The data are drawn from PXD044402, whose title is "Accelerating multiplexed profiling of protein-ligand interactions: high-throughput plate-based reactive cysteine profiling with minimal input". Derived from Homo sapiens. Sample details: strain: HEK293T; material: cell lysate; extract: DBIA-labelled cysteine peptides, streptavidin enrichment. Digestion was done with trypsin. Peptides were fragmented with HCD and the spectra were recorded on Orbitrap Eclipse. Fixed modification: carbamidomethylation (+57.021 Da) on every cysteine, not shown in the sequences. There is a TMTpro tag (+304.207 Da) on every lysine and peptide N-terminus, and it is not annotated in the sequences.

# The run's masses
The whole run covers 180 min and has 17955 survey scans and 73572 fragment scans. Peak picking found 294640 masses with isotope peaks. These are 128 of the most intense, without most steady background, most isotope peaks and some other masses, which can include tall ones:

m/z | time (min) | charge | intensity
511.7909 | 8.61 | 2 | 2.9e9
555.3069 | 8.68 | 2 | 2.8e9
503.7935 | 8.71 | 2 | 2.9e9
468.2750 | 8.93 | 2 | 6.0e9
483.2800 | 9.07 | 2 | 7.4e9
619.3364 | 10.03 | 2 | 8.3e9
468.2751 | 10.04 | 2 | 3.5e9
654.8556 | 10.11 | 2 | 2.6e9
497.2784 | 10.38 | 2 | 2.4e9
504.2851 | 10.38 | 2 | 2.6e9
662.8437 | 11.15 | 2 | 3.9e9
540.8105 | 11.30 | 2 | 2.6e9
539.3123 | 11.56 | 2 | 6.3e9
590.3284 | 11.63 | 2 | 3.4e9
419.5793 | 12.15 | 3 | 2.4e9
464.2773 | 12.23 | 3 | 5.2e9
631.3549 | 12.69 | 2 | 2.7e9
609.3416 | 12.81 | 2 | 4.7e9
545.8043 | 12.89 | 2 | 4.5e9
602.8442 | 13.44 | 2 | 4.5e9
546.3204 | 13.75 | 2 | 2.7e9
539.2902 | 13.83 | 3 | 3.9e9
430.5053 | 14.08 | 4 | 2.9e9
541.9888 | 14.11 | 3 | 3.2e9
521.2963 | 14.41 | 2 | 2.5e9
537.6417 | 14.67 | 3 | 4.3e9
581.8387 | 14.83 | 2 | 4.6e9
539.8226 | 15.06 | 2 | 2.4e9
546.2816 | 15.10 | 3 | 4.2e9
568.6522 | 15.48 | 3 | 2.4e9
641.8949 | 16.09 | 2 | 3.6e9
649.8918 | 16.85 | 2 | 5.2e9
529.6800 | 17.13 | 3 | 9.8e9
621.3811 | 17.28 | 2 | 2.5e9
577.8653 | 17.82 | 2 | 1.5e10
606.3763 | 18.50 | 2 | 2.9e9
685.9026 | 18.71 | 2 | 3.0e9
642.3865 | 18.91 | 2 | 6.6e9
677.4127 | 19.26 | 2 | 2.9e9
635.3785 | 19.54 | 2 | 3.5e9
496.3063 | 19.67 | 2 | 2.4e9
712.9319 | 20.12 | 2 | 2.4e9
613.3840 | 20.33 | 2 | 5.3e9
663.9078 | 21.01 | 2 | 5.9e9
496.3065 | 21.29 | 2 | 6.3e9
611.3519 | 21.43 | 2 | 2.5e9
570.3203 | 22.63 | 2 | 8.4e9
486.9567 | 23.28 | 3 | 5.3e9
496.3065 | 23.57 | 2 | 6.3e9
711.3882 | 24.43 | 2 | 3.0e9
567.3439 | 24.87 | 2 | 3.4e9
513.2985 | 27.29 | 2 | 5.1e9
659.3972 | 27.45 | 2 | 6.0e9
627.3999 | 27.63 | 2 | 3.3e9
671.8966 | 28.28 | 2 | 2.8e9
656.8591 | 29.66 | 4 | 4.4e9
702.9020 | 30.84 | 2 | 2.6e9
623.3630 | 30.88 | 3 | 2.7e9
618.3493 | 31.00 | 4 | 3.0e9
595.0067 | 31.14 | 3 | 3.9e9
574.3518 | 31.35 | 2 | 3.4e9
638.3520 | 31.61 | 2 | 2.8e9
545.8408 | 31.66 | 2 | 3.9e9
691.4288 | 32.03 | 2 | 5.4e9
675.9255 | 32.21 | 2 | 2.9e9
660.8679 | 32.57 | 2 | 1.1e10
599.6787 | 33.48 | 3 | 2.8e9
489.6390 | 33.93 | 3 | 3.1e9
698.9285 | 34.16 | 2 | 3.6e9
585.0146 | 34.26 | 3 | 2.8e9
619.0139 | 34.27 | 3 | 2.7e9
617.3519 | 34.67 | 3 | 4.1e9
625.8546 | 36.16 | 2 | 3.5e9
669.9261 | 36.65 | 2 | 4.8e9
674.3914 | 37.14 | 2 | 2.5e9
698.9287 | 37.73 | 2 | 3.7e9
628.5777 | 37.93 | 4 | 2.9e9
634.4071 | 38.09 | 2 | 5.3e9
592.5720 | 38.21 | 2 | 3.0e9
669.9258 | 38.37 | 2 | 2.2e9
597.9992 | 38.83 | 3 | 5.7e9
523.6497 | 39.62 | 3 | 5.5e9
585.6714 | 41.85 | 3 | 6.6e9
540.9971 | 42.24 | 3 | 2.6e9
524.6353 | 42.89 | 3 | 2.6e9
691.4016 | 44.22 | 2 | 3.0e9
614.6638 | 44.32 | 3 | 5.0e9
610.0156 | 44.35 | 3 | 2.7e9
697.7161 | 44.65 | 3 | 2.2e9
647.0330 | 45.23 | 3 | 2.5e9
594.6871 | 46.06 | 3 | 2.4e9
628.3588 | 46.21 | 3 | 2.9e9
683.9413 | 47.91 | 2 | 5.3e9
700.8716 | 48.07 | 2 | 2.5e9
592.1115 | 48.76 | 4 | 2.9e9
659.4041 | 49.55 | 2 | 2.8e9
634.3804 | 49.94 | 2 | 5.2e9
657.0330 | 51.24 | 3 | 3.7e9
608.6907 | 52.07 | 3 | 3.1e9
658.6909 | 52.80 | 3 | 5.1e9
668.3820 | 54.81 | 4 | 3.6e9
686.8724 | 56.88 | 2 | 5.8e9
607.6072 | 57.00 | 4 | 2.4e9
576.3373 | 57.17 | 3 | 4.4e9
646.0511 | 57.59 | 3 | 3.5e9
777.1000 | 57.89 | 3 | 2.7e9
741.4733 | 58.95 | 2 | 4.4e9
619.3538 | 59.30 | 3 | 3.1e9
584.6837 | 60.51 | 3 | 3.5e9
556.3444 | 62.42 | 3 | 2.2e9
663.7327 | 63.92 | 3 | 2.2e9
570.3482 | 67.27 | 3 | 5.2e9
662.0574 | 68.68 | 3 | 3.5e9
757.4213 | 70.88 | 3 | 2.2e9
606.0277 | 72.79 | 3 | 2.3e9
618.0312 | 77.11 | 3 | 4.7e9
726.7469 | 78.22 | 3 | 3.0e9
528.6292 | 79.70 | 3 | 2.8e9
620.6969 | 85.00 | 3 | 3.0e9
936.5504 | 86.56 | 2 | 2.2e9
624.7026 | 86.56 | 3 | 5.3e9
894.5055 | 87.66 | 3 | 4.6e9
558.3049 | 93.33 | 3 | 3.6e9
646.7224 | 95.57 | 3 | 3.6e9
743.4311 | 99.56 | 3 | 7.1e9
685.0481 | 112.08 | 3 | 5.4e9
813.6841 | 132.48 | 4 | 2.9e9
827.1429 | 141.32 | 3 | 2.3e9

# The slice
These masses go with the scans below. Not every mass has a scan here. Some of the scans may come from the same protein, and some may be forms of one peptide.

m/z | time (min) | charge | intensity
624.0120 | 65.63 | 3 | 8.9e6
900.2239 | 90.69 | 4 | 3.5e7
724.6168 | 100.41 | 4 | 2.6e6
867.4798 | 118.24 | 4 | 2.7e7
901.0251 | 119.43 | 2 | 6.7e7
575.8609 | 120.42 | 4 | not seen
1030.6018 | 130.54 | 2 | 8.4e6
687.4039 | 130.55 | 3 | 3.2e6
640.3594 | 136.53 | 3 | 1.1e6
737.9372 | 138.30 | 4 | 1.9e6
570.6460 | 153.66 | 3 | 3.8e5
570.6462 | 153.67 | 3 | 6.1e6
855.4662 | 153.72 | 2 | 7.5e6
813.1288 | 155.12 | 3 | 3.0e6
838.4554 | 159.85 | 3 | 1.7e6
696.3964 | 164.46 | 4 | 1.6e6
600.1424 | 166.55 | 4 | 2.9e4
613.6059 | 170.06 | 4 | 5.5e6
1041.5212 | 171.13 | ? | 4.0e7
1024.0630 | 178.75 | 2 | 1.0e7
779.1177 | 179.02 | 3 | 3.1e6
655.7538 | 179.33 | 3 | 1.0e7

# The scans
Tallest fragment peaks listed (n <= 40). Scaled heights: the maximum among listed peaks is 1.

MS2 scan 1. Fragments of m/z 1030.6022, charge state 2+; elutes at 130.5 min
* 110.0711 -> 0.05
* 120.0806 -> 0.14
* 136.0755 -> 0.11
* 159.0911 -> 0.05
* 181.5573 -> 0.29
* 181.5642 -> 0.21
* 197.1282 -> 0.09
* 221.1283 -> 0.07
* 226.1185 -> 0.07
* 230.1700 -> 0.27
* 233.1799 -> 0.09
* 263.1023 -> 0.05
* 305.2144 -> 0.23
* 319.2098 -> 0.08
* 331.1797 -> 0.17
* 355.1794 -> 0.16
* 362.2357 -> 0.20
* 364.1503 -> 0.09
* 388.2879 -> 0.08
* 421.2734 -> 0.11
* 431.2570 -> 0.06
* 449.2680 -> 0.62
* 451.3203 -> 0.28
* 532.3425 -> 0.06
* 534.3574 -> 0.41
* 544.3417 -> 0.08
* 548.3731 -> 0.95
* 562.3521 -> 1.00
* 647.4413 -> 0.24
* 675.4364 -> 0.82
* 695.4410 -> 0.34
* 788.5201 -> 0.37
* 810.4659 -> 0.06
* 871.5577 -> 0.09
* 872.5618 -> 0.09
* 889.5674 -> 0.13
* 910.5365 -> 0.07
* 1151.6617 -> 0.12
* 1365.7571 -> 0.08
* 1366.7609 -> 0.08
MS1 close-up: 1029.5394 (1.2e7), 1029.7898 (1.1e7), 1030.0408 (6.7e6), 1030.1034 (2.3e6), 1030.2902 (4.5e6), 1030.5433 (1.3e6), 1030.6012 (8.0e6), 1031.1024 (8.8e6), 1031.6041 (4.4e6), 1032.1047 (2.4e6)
Peaks accounted for: [(120.0806, "immonium F"), (263.1023, "int FD"), (305.2144, "whole tag"), (362.2357, "b1"), (364.1503, "int TFD"), (421.2734, "a2"), (431.2570, "b2-H2O"), (449.2680, "b2"), (451.3203, "y1"), (534.3574, "a3"), (544.3417, "b3-H2O"), (548.3731, "y2"), (562.3521, "b3"), (647.4413, "a4"), (675.4364, "b4"), (695.4410, "y3"), (788.5201, "b5"), (810.4659, "y4"), (871.5577, "b6-H2O"), (872.5618, "b6-H2O iso1"), (889.5674, "b6"), (1151.6617, "b8"), (1365.7571, "b10"), (1366.7609, "b10 iso1")]
Top hit: GSLIITFDVDFPK
Match probability: 99%
Protein: DnaJ homolog subfamily B member 11 (DNAJB11, Q9UBS4)

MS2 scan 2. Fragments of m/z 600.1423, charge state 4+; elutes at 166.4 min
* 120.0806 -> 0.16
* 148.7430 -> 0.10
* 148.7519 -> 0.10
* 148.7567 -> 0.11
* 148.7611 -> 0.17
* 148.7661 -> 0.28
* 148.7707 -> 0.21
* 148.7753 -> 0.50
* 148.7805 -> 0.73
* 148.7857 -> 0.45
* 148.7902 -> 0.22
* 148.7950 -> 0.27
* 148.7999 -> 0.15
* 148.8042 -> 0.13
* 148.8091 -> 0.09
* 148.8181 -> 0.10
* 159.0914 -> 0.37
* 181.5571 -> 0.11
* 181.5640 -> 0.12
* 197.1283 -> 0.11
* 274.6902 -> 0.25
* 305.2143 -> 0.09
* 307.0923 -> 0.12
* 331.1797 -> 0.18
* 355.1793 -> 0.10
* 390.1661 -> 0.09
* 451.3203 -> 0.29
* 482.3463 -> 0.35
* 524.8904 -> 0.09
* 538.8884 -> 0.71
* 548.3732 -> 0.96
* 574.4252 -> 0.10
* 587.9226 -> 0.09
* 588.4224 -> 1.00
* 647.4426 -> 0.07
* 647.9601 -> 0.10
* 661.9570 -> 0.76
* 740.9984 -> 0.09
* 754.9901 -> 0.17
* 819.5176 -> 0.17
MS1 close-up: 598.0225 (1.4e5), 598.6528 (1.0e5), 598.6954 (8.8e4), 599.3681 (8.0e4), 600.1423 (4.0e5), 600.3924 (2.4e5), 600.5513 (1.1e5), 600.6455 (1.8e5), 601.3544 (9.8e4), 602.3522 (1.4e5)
Peaks accounted for: [(120.0806, "immonium F"), (159.0914, "immonium W"), (197.1283, "int VP"), (274.6902, "y2 2+"), (305.2143, "whole tag"), (451.3203, "y1"), (482.3463, "b3 2+"), (538.8884, "b4 2+"), (548.3732, "y2"), (588.4224, "b5 2+"), (647.4426, "y3"), (661.9570, "b6 2+"), (754.9901, "b7 2+"), (819.5176, "b8 2+")]
Top hit: KLLLVFWEIVPK
Match probability: 99%
Protein: Coatomer subunit beta (COPB1, P53618)

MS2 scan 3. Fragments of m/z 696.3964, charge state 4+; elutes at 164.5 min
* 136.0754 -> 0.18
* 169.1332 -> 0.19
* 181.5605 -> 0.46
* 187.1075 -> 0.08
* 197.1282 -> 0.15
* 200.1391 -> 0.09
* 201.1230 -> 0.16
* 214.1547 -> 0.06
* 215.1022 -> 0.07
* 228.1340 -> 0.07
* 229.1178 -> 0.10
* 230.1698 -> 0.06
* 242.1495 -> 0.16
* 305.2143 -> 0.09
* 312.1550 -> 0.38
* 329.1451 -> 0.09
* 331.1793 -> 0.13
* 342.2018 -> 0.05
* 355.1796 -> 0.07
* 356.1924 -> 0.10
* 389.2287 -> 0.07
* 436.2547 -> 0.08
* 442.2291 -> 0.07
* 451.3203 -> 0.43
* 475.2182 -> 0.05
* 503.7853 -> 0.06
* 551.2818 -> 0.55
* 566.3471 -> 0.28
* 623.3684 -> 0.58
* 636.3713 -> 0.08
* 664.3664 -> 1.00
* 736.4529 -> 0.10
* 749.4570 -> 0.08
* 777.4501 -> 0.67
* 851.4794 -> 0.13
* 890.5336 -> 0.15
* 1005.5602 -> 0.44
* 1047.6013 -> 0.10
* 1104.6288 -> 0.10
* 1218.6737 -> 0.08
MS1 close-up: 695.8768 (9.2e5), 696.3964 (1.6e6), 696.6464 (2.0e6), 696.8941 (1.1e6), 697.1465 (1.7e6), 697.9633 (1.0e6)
Peaks accounted for: [(136.0754, "immonium Y"), (169.1332, "int PV-CO"), (187.1075, "int DV-CO"), (197.1282, "int PV"), (200.1391, "int NI-CO"), (201.1230, "int DL-CO"), (214.1547, "int IQ-CO"), (215.1022, "int DV"), (228.1340, "int NI"), (229.1178, "int DL"), (242.1495, "int IQ"), (305.2143, "whole tag"), (312.1550, "int PVD"), (329.1451, "int DVN"), (342.2018, "int DLI"), (356.1924, "int NIQ"), (436.2547, "b1"), (442.2291, "int LDVN"), (451.3203, "y1"), (475.2182, "int YPVD"), (551.2818, "b2"), (566.3471, "y2"), (623.3684, "y3"), (636.3713, "a3"), (664.3664, "b3"), (736.4529, "y4"), (749.4570, "a4"), (777.4501, "b4"), (851.4794, "y5"), (890.5336, "b5"), (1005.5602, "b6"), (1047.6013, "y7"), (1104.6288, "b7"), (1218.6737, "b8")]
Top hit: MDLILDVNIQIYPVDLGDK
Match probability: 99%
Protein: DNA-directed RNA polymerases I, II, and III subunit RPABC3 (POLR2H, P52434)

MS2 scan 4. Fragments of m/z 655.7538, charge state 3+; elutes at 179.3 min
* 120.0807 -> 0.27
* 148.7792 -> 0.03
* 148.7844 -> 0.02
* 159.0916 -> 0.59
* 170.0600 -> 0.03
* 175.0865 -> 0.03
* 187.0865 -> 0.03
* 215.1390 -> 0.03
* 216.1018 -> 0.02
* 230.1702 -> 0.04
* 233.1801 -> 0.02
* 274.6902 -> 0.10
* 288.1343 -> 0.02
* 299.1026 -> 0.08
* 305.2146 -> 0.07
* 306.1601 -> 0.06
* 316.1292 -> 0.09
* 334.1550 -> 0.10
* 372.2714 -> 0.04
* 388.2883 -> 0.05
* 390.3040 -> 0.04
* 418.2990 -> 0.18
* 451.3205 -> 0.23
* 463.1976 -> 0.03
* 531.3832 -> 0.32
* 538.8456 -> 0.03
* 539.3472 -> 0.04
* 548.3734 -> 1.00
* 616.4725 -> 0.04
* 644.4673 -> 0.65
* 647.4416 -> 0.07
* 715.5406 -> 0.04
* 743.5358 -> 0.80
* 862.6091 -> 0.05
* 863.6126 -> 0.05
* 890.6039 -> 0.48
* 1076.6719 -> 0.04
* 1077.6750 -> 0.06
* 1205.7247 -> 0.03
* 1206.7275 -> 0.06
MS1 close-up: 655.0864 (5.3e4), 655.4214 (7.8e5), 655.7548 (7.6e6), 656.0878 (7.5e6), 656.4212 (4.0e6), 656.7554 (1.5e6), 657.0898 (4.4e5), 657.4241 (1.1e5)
Compared with scan 2, this peptide measures about 432.30 Da lighter. Shared peaks include that scan's y1, y2, y2 2+ and y3.
Peaks accounted for: [(120.0807, "immonium F"), (159.0916, "immonium W"), (274.6902, "y2 2+"), (288.1343, "int WE-CO"), (305.2146, "whole tag"), (306.1601, "int FW-CO"), (316.1292, "int WE"), (334.1550, "int FW"), (390.3040, "a1"), (418.2990, "b1"), (451.3205, "y1"), (463.1976, "int FWE"), (531.3832, "b2"), (548.3734, "y2"), (616.4725, "a3"), (644.4673, "b3"), (647.4416, "y3"), (715.5406, "a4"), (743.5358, "b4"), (862.6091, "a5"), (863.6126, "a5 iso1"), (890.6039, "b5"), (1205.7247, "b7")]
Top hit: LLLVFWEIVPK
Match probability: 99%
Protein: Coatomer subunit beta (COPB1, P53618)

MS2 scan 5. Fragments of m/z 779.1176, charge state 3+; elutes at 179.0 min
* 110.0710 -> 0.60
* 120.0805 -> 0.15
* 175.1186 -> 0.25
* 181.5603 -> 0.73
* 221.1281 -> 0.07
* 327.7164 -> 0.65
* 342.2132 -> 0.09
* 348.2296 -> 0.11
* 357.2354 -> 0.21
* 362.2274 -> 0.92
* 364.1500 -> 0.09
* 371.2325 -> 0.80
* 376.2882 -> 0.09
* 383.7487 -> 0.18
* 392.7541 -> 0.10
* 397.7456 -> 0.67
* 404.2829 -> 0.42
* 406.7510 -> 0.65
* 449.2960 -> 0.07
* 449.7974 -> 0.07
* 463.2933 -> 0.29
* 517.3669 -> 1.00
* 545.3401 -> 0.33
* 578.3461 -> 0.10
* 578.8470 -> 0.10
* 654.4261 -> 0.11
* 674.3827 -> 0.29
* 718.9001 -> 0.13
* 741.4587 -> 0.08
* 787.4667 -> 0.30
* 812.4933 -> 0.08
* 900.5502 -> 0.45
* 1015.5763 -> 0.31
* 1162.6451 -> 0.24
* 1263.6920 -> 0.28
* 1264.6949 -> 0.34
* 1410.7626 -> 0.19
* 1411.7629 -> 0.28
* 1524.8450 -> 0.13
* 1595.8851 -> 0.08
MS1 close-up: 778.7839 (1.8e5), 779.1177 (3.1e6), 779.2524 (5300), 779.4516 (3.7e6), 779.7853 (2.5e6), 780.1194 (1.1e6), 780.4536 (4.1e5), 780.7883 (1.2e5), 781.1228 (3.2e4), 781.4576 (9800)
Peaks accounted for: [(110.0710, "immonium H"), (120.0805, "immonium F"), (175.1186, "y1"), (327.7164, "b3 2+"), (342.2132, "y3-NH3"), (362.2274, "b4-H2O 2+"), (364.1500, "int TFD"), (371.2325, "b4 2+"), (376.2882, "a1"), (397.7456, "b5-H2O 2+"), (404.2829, "b1"), (406.7510, "b5 2+"), (463.2933, "b6 2+"), (517.3669, "b2"), (545.3401, "y5"), (578.3461, "b8-H2O 2+"), (578.8470, "b8-H2O 2+ iso1"), (654.4261, "b3"), (674.3827, "y6"), (741.4587, "b4"), (787.4667, "y7"), (812.4933, "b5"), (900.5502, "y8"), (1015.5763, "y9"), (1162.6451, "y10"), (1263.6920, "y11"), (1264.6949, "y11 iso1"), (1410.7626, "y12"), (1411.7629, "y12 iso1")]
Top hit: VLHSALFTFDLIESVLAR
Match probability: 99%
Protein: Glomulin (GLMN, Q92990)

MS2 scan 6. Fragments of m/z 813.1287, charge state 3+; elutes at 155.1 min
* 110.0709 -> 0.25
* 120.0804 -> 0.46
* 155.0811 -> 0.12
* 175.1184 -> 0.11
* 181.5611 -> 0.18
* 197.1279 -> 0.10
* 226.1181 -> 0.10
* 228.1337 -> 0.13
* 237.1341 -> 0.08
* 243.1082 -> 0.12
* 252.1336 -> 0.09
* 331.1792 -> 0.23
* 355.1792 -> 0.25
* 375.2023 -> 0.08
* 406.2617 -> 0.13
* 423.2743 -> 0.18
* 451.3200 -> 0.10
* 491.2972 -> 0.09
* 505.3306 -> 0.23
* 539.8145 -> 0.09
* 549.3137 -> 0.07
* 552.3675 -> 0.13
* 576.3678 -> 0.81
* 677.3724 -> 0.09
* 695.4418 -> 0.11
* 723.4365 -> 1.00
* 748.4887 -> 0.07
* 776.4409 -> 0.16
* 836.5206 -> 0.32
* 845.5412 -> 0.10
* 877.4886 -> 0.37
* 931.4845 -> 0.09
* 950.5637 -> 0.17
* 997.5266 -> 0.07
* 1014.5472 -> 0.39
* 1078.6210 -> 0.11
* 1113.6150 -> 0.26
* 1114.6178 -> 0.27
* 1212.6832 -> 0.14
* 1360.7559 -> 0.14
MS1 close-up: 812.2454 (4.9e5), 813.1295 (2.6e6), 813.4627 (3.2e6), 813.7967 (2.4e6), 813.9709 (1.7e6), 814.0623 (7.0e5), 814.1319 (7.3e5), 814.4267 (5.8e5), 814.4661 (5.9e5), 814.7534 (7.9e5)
Peaks accounted for: [(110.0709, "immonium H"), (120.0804, "immonium F"), (175.1184, "y1"), (228.1337, "int LN"), (237.1341, "int VH"), (243.1082, "int NQ"), (375.2023, "int FLN"), (406.2617, "b1"), (505.3306, "b2"), (549.3137, "y4"), (576.3678, "b3"), (677.3724, "y5"), (695.4418, "a4"), (723.4365, "b4"), (776.4409, "y6"), (836.5206, "b5"), (877.4886, "y7"), (950.5637, "b6"), (997.5266, "y8-NH3"), (1014.5472, "y8"), (1078.6210, "b7"), (1113.6150, "y9"), (1114.6178, "y9 iso1"), (1212.6832, "y10")]
Top hit: TVAFLNQFVVHTVQFLNR
Match probability: 99%
Protein: WASH complex subunit 3 (WASHC3, Q9Y3C0)

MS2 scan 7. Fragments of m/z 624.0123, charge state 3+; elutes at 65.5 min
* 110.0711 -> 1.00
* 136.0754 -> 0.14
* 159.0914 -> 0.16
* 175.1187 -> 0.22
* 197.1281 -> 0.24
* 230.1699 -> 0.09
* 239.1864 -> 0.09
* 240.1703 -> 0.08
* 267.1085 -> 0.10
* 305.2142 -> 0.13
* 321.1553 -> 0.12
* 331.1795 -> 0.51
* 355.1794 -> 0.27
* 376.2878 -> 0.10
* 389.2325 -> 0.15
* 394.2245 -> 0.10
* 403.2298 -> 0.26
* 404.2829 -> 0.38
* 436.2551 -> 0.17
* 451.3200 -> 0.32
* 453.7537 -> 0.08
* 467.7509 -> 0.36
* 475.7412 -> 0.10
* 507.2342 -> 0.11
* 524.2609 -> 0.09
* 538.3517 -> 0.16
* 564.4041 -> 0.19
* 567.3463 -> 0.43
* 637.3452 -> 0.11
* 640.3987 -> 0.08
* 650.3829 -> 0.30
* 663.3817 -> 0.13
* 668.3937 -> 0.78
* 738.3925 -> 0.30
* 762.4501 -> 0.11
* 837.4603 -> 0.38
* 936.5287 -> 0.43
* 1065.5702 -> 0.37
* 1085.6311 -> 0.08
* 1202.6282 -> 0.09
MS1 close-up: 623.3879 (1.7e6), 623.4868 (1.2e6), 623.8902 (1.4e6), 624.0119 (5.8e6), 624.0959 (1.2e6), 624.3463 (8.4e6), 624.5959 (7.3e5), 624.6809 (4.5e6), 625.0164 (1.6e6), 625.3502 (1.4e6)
Peaks accounted for: [(110.0711, "immonium H"), (136.0754, "immonium Y"), (159.0914, "immonium W"), (175.1187, "y1"), (267.1085, "int HE"), (305.2142, "whole tag"), (321.1553, "y2-NH3"), (376.2878, "a1"), (394.2245, "b4-H2O 2+"), (403.2298, "b4 2+"), (404.2829, "b1"), (467.7509, "b5 2+"), (507.2342, "y3-NH3"), (524.2609, "y3"), (567.3463, "b2"), (637.3452, "y4"), (640.3987, "a3"), (650.3829, "b3-H2O"), (668.3937, "b3"), (738.3925, "y5"), (837.4603, "y6"), (936.5287, "y7"), (1065.5702, "y8"), (1202.6282, "y9")]
Top hit: VYTHEVVTLWYR
Match probability: 99%
Protein: Cyclin-dependent kinase 1 (CDK1, P06493)

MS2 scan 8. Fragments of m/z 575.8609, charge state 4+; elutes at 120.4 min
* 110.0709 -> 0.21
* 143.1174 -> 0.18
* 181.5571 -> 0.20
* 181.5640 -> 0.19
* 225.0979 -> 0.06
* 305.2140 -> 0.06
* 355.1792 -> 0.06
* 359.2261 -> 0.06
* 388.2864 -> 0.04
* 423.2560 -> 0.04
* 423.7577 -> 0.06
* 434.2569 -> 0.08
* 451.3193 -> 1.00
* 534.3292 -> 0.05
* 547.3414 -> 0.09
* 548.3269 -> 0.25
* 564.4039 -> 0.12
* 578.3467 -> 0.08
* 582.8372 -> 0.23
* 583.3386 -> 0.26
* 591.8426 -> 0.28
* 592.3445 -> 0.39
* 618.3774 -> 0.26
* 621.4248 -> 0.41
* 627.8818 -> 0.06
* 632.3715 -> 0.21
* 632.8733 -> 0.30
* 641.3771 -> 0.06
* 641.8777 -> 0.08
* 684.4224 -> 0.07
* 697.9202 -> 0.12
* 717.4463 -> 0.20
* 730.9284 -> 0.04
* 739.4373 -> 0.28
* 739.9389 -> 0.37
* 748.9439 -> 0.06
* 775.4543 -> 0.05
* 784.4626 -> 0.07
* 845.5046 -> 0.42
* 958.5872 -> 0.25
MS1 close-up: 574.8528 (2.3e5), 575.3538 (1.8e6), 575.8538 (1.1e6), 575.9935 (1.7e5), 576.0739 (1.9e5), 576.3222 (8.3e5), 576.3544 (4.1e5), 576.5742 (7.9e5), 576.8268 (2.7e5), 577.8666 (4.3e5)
Peaks accounted for: [(110.0709, "immonium H"), (225.0979, "int HS"), (305.2140, "whole tag"), (434.2569, "b1"), (451.3193, "y1"), (547.3414, "b2"), (548.3269, "b7 2+"), (564.4039, "y2"), (582.8372, "b8-H2O 2+"), (583.3386, "b8-H2O 2+ iso1"), (591.8426, "b8 2+"), (592.3445, "b8 2+ iso1"), (618.3774, "b3"), (621.4248, "y3"), (632.3715, "b9-H2O 2+"), (632.8733, "b9-H2O 2+ iso1"), (641.3771, "b9 2+"), (641.8777, "b9 2+ iso1"), (697.9202, "b10 2+"), (717.4463, "b4"), (739.4373, "b11-H2O 2+"), (739.9389, "b11-H2O 2+ iso1"), (775.4543, "b12-NH3 2+"), (845.5046, "b5"), (958.5872, "b6")]
Top hit: EIAVQIHSVITAIGIK
Match probability: 99%
Protein: Probable ATP-dependent RNA helicase DDX20 (DDX20, Q9UHI6)

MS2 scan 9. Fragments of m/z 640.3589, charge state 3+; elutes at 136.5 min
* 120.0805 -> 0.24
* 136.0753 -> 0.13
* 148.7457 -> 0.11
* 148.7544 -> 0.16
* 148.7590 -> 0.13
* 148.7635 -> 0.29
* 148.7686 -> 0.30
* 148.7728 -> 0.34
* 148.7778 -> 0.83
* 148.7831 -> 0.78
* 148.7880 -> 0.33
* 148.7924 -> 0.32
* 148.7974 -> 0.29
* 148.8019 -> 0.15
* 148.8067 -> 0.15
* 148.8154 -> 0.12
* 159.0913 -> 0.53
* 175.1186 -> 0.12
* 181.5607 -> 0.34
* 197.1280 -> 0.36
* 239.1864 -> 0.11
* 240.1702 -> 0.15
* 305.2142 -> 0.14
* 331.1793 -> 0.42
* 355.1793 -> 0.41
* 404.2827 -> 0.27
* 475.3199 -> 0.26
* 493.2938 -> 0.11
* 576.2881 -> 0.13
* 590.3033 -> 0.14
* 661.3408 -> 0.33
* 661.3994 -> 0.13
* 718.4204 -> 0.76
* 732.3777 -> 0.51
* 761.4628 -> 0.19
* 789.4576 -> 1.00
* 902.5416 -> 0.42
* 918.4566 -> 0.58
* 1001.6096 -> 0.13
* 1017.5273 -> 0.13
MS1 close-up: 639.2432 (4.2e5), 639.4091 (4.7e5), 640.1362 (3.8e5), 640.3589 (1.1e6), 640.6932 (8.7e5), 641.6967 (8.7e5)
Peaks accounted for: [(159.0913, "immonium W"), (175.1186, "y1"), (305.2142, "whole tag"), (404.2827, "b1"), (475.3199, "b2"), (590.3033, "y4"), (661.3408, "y5"), (661.3994, "b3"), (718.4204, "b4"), (732.3777, "y6"), (761.4628, "a5"), (789.4576, "b5"), (902.5416, "b6"), (918.4566, "y7"), (1001.6096, "b7"), (1017.5273, "y8")]
Top hit: VAWGALVWAATWQR
Match probability: 99%
Protein: GH3 domain-containing protein (GHDC, Q8N2G8)

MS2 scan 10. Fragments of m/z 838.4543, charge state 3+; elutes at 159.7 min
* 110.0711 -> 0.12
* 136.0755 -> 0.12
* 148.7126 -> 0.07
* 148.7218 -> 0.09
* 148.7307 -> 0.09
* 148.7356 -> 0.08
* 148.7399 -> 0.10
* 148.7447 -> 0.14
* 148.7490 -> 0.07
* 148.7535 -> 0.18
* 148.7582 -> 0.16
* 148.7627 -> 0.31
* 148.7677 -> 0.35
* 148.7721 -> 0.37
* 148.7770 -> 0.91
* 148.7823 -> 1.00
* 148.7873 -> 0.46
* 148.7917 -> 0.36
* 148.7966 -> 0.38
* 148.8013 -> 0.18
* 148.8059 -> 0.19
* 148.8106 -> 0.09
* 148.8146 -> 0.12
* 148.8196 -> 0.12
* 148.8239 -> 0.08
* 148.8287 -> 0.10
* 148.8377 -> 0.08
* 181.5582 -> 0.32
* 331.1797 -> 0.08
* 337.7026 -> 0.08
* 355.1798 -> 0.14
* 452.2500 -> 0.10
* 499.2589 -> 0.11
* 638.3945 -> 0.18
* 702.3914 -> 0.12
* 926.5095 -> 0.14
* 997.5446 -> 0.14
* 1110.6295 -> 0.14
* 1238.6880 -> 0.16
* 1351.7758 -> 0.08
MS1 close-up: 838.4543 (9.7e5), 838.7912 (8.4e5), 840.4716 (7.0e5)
Peaks accounted for: [(110.0711, "immonium H"), (136.0755, "immonium Y"), (452.2500, "b1"), (499.2589, "b6-H2O 2+"), (638.3945, "b3-CH4SO"), (702.3914, "b3"), (926.5095, "y7"), (997.5446, "y8"), (1110.6295, "y9"), (1238.6880, "y10"), (1351.7758, "y11")]
Top hit: M[Oxidation]LHPDTFIQLALQLAYYR
Match probability: 90%
Protein: Peroxisomal carnitine O-octanoyltransferase (CROT, Q9UKG9)

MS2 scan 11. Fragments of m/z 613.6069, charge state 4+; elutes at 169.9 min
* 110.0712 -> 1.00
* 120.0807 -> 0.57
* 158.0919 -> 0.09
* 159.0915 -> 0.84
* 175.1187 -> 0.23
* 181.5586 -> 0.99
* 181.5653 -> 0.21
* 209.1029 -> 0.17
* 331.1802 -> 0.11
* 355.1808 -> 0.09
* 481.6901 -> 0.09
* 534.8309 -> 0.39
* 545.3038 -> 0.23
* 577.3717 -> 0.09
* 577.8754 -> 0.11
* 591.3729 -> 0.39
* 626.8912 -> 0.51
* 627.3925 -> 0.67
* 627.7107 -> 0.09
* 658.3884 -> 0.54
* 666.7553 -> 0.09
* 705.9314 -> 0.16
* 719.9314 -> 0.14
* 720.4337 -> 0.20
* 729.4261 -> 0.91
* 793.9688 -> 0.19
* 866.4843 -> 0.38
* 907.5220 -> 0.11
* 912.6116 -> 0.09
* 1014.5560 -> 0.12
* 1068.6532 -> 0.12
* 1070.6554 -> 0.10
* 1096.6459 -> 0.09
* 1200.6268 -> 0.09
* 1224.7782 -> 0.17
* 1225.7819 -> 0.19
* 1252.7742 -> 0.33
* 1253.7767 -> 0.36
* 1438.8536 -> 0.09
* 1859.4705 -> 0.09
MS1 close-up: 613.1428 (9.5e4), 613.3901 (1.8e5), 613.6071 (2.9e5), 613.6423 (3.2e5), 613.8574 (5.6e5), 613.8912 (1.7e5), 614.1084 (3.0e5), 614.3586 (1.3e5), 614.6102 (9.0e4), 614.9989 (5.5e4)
Peaks accounted for: [(110.0712, "immonium H"), (120.0807, "immonium F"), (158.0919, "y1-NH3"), (159.0915, "immonium W"), (175.1187, "y1"), (209.1029, "int HA"), (534.8309, "b6 2+"), (545.3038, "y4"), (591.3729, "b7 2+"), (626.8912, "b8 2+"), (627.3925, "b8 2+ iso1"), (658.3884, "y5"), (719.9314, "b9 2+"), (720.4337, "b9 2+ iso1"), (729.4261, "y6"), (866.4843, "y7"), (1068.6532, "b6"), (1224.7782, "a8"), (1225.7819, "a8 iso1"), (1252.7742, "b8"), (1253.7767, "b8 iso1"), (1438.8536, "b9")]
Top hit: ARLYFLLAWFHAIIQER
Match probability: 99%
Protein: Cytoplasmic dynein 1 heavy chain 1 (DYNC1H1, Q14204)

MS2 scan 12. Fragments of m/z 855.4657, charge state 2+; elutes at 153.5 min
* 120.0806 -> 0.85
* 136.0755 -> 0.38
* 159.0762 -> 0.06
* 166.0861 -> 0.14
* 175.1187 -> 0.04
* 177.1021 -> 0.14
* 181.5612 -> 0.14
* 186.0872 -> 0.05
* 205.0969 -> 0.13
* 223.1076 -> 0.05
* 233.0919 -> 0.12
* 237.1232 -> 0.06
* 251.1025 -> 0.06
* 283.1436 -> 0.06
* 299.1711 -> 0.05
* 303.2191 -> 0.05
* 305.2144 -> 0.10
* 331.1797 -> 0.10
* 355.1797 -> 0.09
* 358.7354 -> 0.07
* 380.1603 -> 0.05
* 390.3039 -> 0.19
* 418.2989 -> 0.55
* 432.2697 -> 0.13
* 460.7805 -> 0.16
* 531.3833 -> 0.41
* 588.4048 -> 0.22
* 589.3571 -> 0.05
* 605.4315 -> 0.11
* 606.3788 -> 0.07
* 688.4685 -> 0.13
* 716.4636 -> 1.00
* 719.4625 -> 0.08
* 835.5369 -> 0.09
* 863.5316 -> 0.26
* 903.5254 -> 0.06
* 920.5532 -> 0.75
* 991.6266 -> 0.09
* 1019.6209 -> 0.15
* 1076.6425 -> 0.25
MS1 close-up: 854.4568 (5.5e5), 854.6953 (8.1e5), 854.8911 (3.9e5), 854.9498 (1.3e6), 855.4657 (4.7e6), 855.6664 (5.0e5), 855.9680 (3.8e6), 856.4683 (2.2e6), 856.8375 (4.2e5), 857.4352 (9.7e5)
Peaks accounted for: [(120.0806, "immonium F"), (136.0755, "immonium Y"), (159.0762, "int SA"), (166.0861, "y1"), (177.1021, "int FG-CO"), (186.0872, "int GQ"), (205.0969, "int FG"), (223.1076, "int YS-CO"), (233.0919, "int YS-H2O"), (237.1232, "y2"), (251.1025, "int YS"), (299.1711, "int IGQ"), (305.2144, "whole tag"), (390.3039, "a1"), (418.2989, "b1"), (531.3833, "b2"), (588.4048, "b3"), (688.4685, "a4"), (716.4636, "b4"), (835.5369, "a5"), (863.5316, "b5"), (903.5254, "b6-NH3"), (920.5532, "b6"), (991.6266, "a7"), (1019.6209, "b7"), (1076.6425, "b8")]
Top hit: LIGQFGVGFYSAF
Match probability: 95%
Protein: Endoplasmin (HSP90B1, P14625) (or a close relative)

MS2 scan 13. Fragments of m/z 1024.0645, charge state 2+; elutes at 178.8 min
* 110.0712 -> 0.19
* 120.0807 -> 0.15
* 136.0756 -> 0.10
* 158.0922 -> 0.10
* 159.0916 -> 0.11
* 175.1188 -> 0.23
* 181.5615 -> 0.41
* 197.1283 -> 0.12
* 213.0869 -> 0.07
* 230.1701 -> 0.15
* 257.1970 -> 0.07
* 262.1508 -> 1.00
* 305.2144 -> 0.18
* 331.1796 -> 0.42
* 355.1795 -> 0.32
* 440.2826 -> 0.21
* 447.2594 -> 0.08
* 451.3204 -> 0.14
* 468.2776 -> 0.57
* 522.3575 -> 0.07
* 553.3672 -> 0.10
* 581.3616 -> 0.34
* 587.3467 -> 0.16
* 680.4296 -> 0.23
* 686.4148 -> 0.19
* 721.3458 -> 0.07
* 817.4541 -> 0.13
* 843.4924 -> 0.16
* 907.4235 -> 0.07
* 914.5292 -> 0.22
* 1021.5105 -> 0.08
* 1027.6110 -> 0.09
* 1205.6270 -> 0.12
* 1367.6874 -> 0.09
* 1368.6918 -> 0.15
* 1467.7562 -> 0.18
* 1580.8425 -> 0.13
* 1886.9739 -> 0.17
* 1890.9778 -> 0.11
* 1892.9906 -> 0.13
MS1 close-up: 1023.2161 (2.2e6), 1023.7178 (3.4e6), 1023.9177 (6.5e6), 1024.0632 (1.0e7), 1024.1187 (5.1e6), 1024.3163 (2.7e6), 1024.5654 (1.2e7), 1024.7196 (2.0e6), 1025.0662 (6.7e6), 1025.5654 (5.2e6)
Peaks accounted for: [(136.0756, "immonium Y"), (158.0922, "y1-NH3"), (159.0916, "immonium W"), (175.1188, "y1"), (262.1508, "y2"), (305.2144, "whole tag"), (440.2826, "a1"), (447.2594, "int LVYA"), (468.2776, "b1"), (553.3672, "a2"), (581.3616, "b2"), (680.4296, "b3"), (721.3458, "y7"), (843.4924, "b4"), (907.4235, "y8"), (914.5292, "b5"), (1027.6110, "b6"), (1367.6874, "y12"), (1368.6918, "y12 iso1")]
Top hit: YLVYAILWSLSGDSR
Match probability: 99%
Protein: Cytoplasmic dynein 1 heavy chain 1 (DYNC1H1, Q14204)

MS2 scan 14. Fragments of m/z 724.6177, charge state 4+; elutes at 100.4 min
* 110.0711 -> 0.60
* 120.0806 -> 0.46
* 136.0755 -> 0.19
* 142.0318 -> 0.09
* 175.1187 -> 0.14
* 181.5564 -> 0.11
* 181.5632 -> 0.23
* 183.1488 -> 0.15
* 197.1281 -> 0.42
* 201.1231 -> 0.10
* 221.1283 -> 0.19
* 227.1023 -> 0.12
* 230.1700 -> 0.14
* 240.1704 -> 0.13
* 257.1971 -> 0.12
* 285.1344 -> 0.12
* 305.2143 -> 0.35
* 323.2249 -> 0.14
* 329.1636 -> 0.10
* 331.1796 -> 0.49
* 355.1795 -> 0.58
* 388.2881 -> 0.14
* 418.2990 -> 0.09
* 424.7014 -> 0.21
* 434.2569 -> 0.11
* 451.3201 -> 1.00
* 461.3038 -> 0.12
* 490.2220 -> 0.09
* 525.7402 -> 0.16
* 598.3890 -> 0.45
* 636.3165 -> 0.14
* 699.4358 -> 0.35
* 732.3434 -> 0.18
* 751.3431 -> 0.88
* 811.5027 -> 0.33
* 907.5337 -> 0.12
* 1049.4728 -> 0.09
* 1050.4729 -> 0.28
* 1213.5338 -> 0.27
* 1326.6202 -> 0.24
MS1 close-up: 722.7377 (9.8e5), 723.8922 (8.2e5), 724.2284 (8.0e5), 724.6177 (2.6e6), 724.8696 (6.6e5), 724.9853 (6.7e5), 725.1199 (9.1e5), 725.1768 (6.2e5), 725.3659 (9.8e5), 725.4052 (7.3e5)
Peaks accounted for: [(110.0711, "immonium H"), (120.0806, "immonium F"), (136.0755, "immonium Y"), (201.1231, "int VT"), (285.1344, "int HF"), (305.2143, "whole tag"), (434.2569, "b1"), (451.3201, "y1"), (598.3890, "y2"), (636.3165, "b3"), (699.4358, "y3"), (732.3434, "b10 2+"), (751.3431, "b4"), (1049.4728, "b16 2+"), (1050.4729, "b7"), (1213.5338, "b8"), (1326.6202, "b9")]
Top hit: ESDDPMAYIHFTAEGEVTFK
Match probability: 99%
Protein: Endoplasmin (HSP90B1, P14625)

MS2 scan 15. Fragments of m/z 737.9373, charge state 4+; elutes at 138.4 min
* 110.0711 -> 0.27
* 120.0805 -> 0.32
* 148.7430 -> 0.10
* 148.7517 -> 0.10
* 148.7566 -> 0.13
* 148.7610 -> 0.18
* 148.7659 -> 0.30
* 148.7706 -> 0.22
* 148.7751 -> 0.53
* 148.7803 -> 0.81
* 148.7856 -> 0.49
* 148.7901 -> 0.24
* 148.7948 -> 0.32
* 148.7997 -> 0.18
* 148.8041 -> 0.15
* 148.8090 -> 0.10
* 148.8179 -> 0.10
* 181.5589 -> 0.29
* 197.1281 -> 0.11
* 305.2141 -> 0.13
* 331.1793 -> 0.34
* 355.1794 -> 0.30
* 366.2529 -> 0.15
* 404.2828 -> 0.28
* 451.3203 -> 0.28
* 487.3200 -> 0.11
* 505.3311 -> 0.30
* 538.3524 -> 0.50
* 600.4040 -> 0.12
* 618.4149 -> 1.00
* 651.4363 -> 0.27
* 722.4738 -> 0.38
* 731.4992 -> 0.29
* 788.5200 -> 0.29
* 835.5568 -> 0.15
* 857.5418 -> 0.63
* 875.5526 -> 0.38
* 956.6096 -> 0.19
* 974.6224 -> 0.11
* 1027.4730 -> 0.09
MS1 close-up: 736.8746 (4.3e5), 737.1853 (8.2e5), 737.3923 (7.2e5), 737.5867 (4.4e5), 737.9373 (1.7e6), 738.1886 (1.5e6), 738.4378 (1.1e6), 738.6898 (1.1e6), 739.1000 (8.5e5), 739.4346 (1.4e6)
Peaks accounted for: [(110.0711, "immonium H"), (120.0805, "immonium F"), (305.2141, "whole tag"), (404.2828, "b1"), (451.3203, "y1"), (487.3200, "b2-H2O"), (505.3311, "b2"), (538.3524, "y2"), (600.4040, "b3-H2O"), (618.4149, "b3"), (651.4363, "y3"), (722.4738, "y4"), (731.4992, "b4"), (788.5200, "b5"), (835.5568, "y5"), (857.5418, "b6-H2O"), (875.5526, "b6"), (956.6096, "b7-H2O"), (974.6224, "b7")]
Top hit: VTLLGSVIFTFQHTQHLAISK
Match probability: 99%
Protein: Trimeric intracellular cation channel type B (TMEM38B, Q9NVV0)

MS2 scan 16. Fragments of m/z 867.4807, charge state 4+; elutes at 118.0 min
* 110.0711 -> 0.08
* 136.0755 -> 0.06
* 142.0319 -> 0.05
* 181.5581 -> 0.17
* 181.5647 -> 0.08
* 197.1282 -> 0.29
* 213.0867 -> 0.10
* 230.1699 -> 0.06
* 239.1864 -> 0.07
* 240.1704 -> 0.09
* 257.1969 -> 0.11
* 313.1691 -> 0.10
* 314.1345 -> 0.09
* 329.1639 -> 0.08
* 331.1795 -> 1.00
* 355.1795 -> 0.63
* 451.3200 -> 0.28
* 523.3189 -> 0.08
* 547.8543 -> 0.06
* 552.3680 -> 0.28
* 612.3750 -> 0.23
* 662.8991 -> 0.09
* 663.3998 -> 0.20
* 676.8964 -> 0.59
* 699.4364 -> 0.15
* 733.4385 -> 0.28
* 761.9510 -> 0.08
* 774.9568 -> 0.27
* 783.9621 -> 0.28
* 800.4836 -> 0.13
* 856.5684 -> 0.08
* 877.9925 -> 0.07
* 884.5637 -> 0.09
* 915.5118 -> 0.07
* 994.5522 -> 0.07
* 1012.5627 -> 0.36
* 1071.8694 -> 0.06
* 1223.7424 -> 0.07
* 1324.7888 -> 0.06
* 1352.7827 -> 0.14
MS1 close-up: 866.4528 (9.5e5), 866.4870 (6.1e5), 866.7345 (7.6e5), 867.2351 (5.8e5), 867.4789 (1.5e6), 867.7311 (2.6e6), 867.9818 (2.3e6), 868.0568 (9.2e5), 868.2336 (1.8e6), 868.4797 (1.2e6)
Peaks accounted for: [(451.3200, "y1"), (774.9568, "y12-H2O 2+"), (783.9621, "y12 2+")]
Top hit: VVDN[Deamidated]TTAKEFADSLGIPFLETSAK
Match probability: 40%
Other possibilities: MEHKSGSLSSSRESAFTSPISVTK selected as M+1, 20%; VVDNTTAKEFADSLGIPFLETSAK selected as M+1, 5%
Protein: Ras-related protein Rab-1B (RAB1B, Q9H0U4) (or a close relative), if the peptide is right

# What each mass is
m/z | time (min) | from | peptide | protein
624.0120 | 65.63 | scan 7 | VYTHEVVTLWYR | CDK1
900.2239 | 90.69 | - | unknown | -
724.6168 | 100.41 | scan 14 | ESDDPMAYIHFTAEGEVTFK | HSP90B1
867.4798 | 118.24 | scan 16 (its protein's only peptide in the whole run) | VVDN[Deamidated]TTAKEFADSLGIPFLETSAK (only a guess) | RAB1B (or a close relative), if the peptide is right (rests on one peptide)
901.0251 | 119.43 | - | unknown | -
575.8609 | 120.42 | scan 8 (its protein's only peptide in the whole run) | EIAVQIHSVITAIGIK | DDX20 (rests on one peptide)
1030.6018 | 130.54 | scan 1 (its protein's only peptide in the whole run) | GSLIITFDVDFPK | DNAJB11 (rests on one peptide)
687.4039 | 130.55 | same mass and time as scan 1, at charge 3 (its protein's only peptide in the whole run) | GSLIITFDVDFPK | DNAJB11 (rests on one peptide)
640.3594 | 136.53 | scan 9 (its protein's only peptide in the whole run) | VAWGALVWAATWQR | GHDC (rests on one peptide)
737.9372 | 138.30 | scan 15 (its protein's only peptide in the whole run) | VTLLGSVIFTFQHTQHLAISK | TMEM38B (rests on one peptide)
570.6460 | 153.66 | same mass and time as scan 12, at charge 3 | LIGQFGVGFYSAF | HSP90B1 (or a close relative)
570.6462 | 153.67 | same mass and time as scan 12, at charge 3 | LIGQFGVGFYSAF | HSP90B1 (or a close relative)
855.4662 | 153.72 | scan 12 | LIGQFGVGFYSAF | HSP90B1 (or a close relative)
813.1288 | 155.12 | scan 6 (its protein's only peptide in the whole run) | TVAFLNQFVVHTVQFLNR | WASHC3 (rests on one peptide)
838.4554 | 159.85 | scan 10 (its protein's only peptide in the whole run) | M[Oxidation]LHPDTFIQLALQLAYYR | CROT (rests on one peptide)
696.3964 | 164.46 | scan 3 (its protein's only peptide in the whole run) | MDLILDVNIQIYPVDLGDK | POLR2H (rests on one peptide)
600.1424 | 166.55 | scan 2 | KLLLVFWEIVPK | COPB1
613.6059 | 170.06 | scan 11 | ARLYFLLAWFHAIIQER | DYNC1H1
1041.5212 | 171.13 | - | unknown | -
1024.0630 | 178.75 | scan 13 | YLVYAILWSLSGDSR | DYNC1H1
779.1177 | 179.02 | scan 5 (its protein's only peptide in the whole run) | VLHSALFTFDLIESVLAR | GLMN (rests on one peptide)
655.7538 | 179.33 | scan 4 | LLLVFWEIVPK | COPB1

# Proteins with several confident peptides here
- Scans 2 and 4: 2 peptides of Coatomer subunit beta (COPB1, P53618). These scans cover residues 76-87 of its 953 residues.
- Scans 11 and 13: 2 peptides of Cytoplasmic dynein 1 heavy chain 1 (DYNC1H1, Q14204). These scans cover residues 2493-2507 and 4177-4193 of its 4646 residues.
- Scans 12 and 14: 2 peptides of Endoplasmin (HSP90B1, P14625). These scans cover residues 191-203 and 365-384 of its 803 residues. 1 of the peptides could also come from a close relative.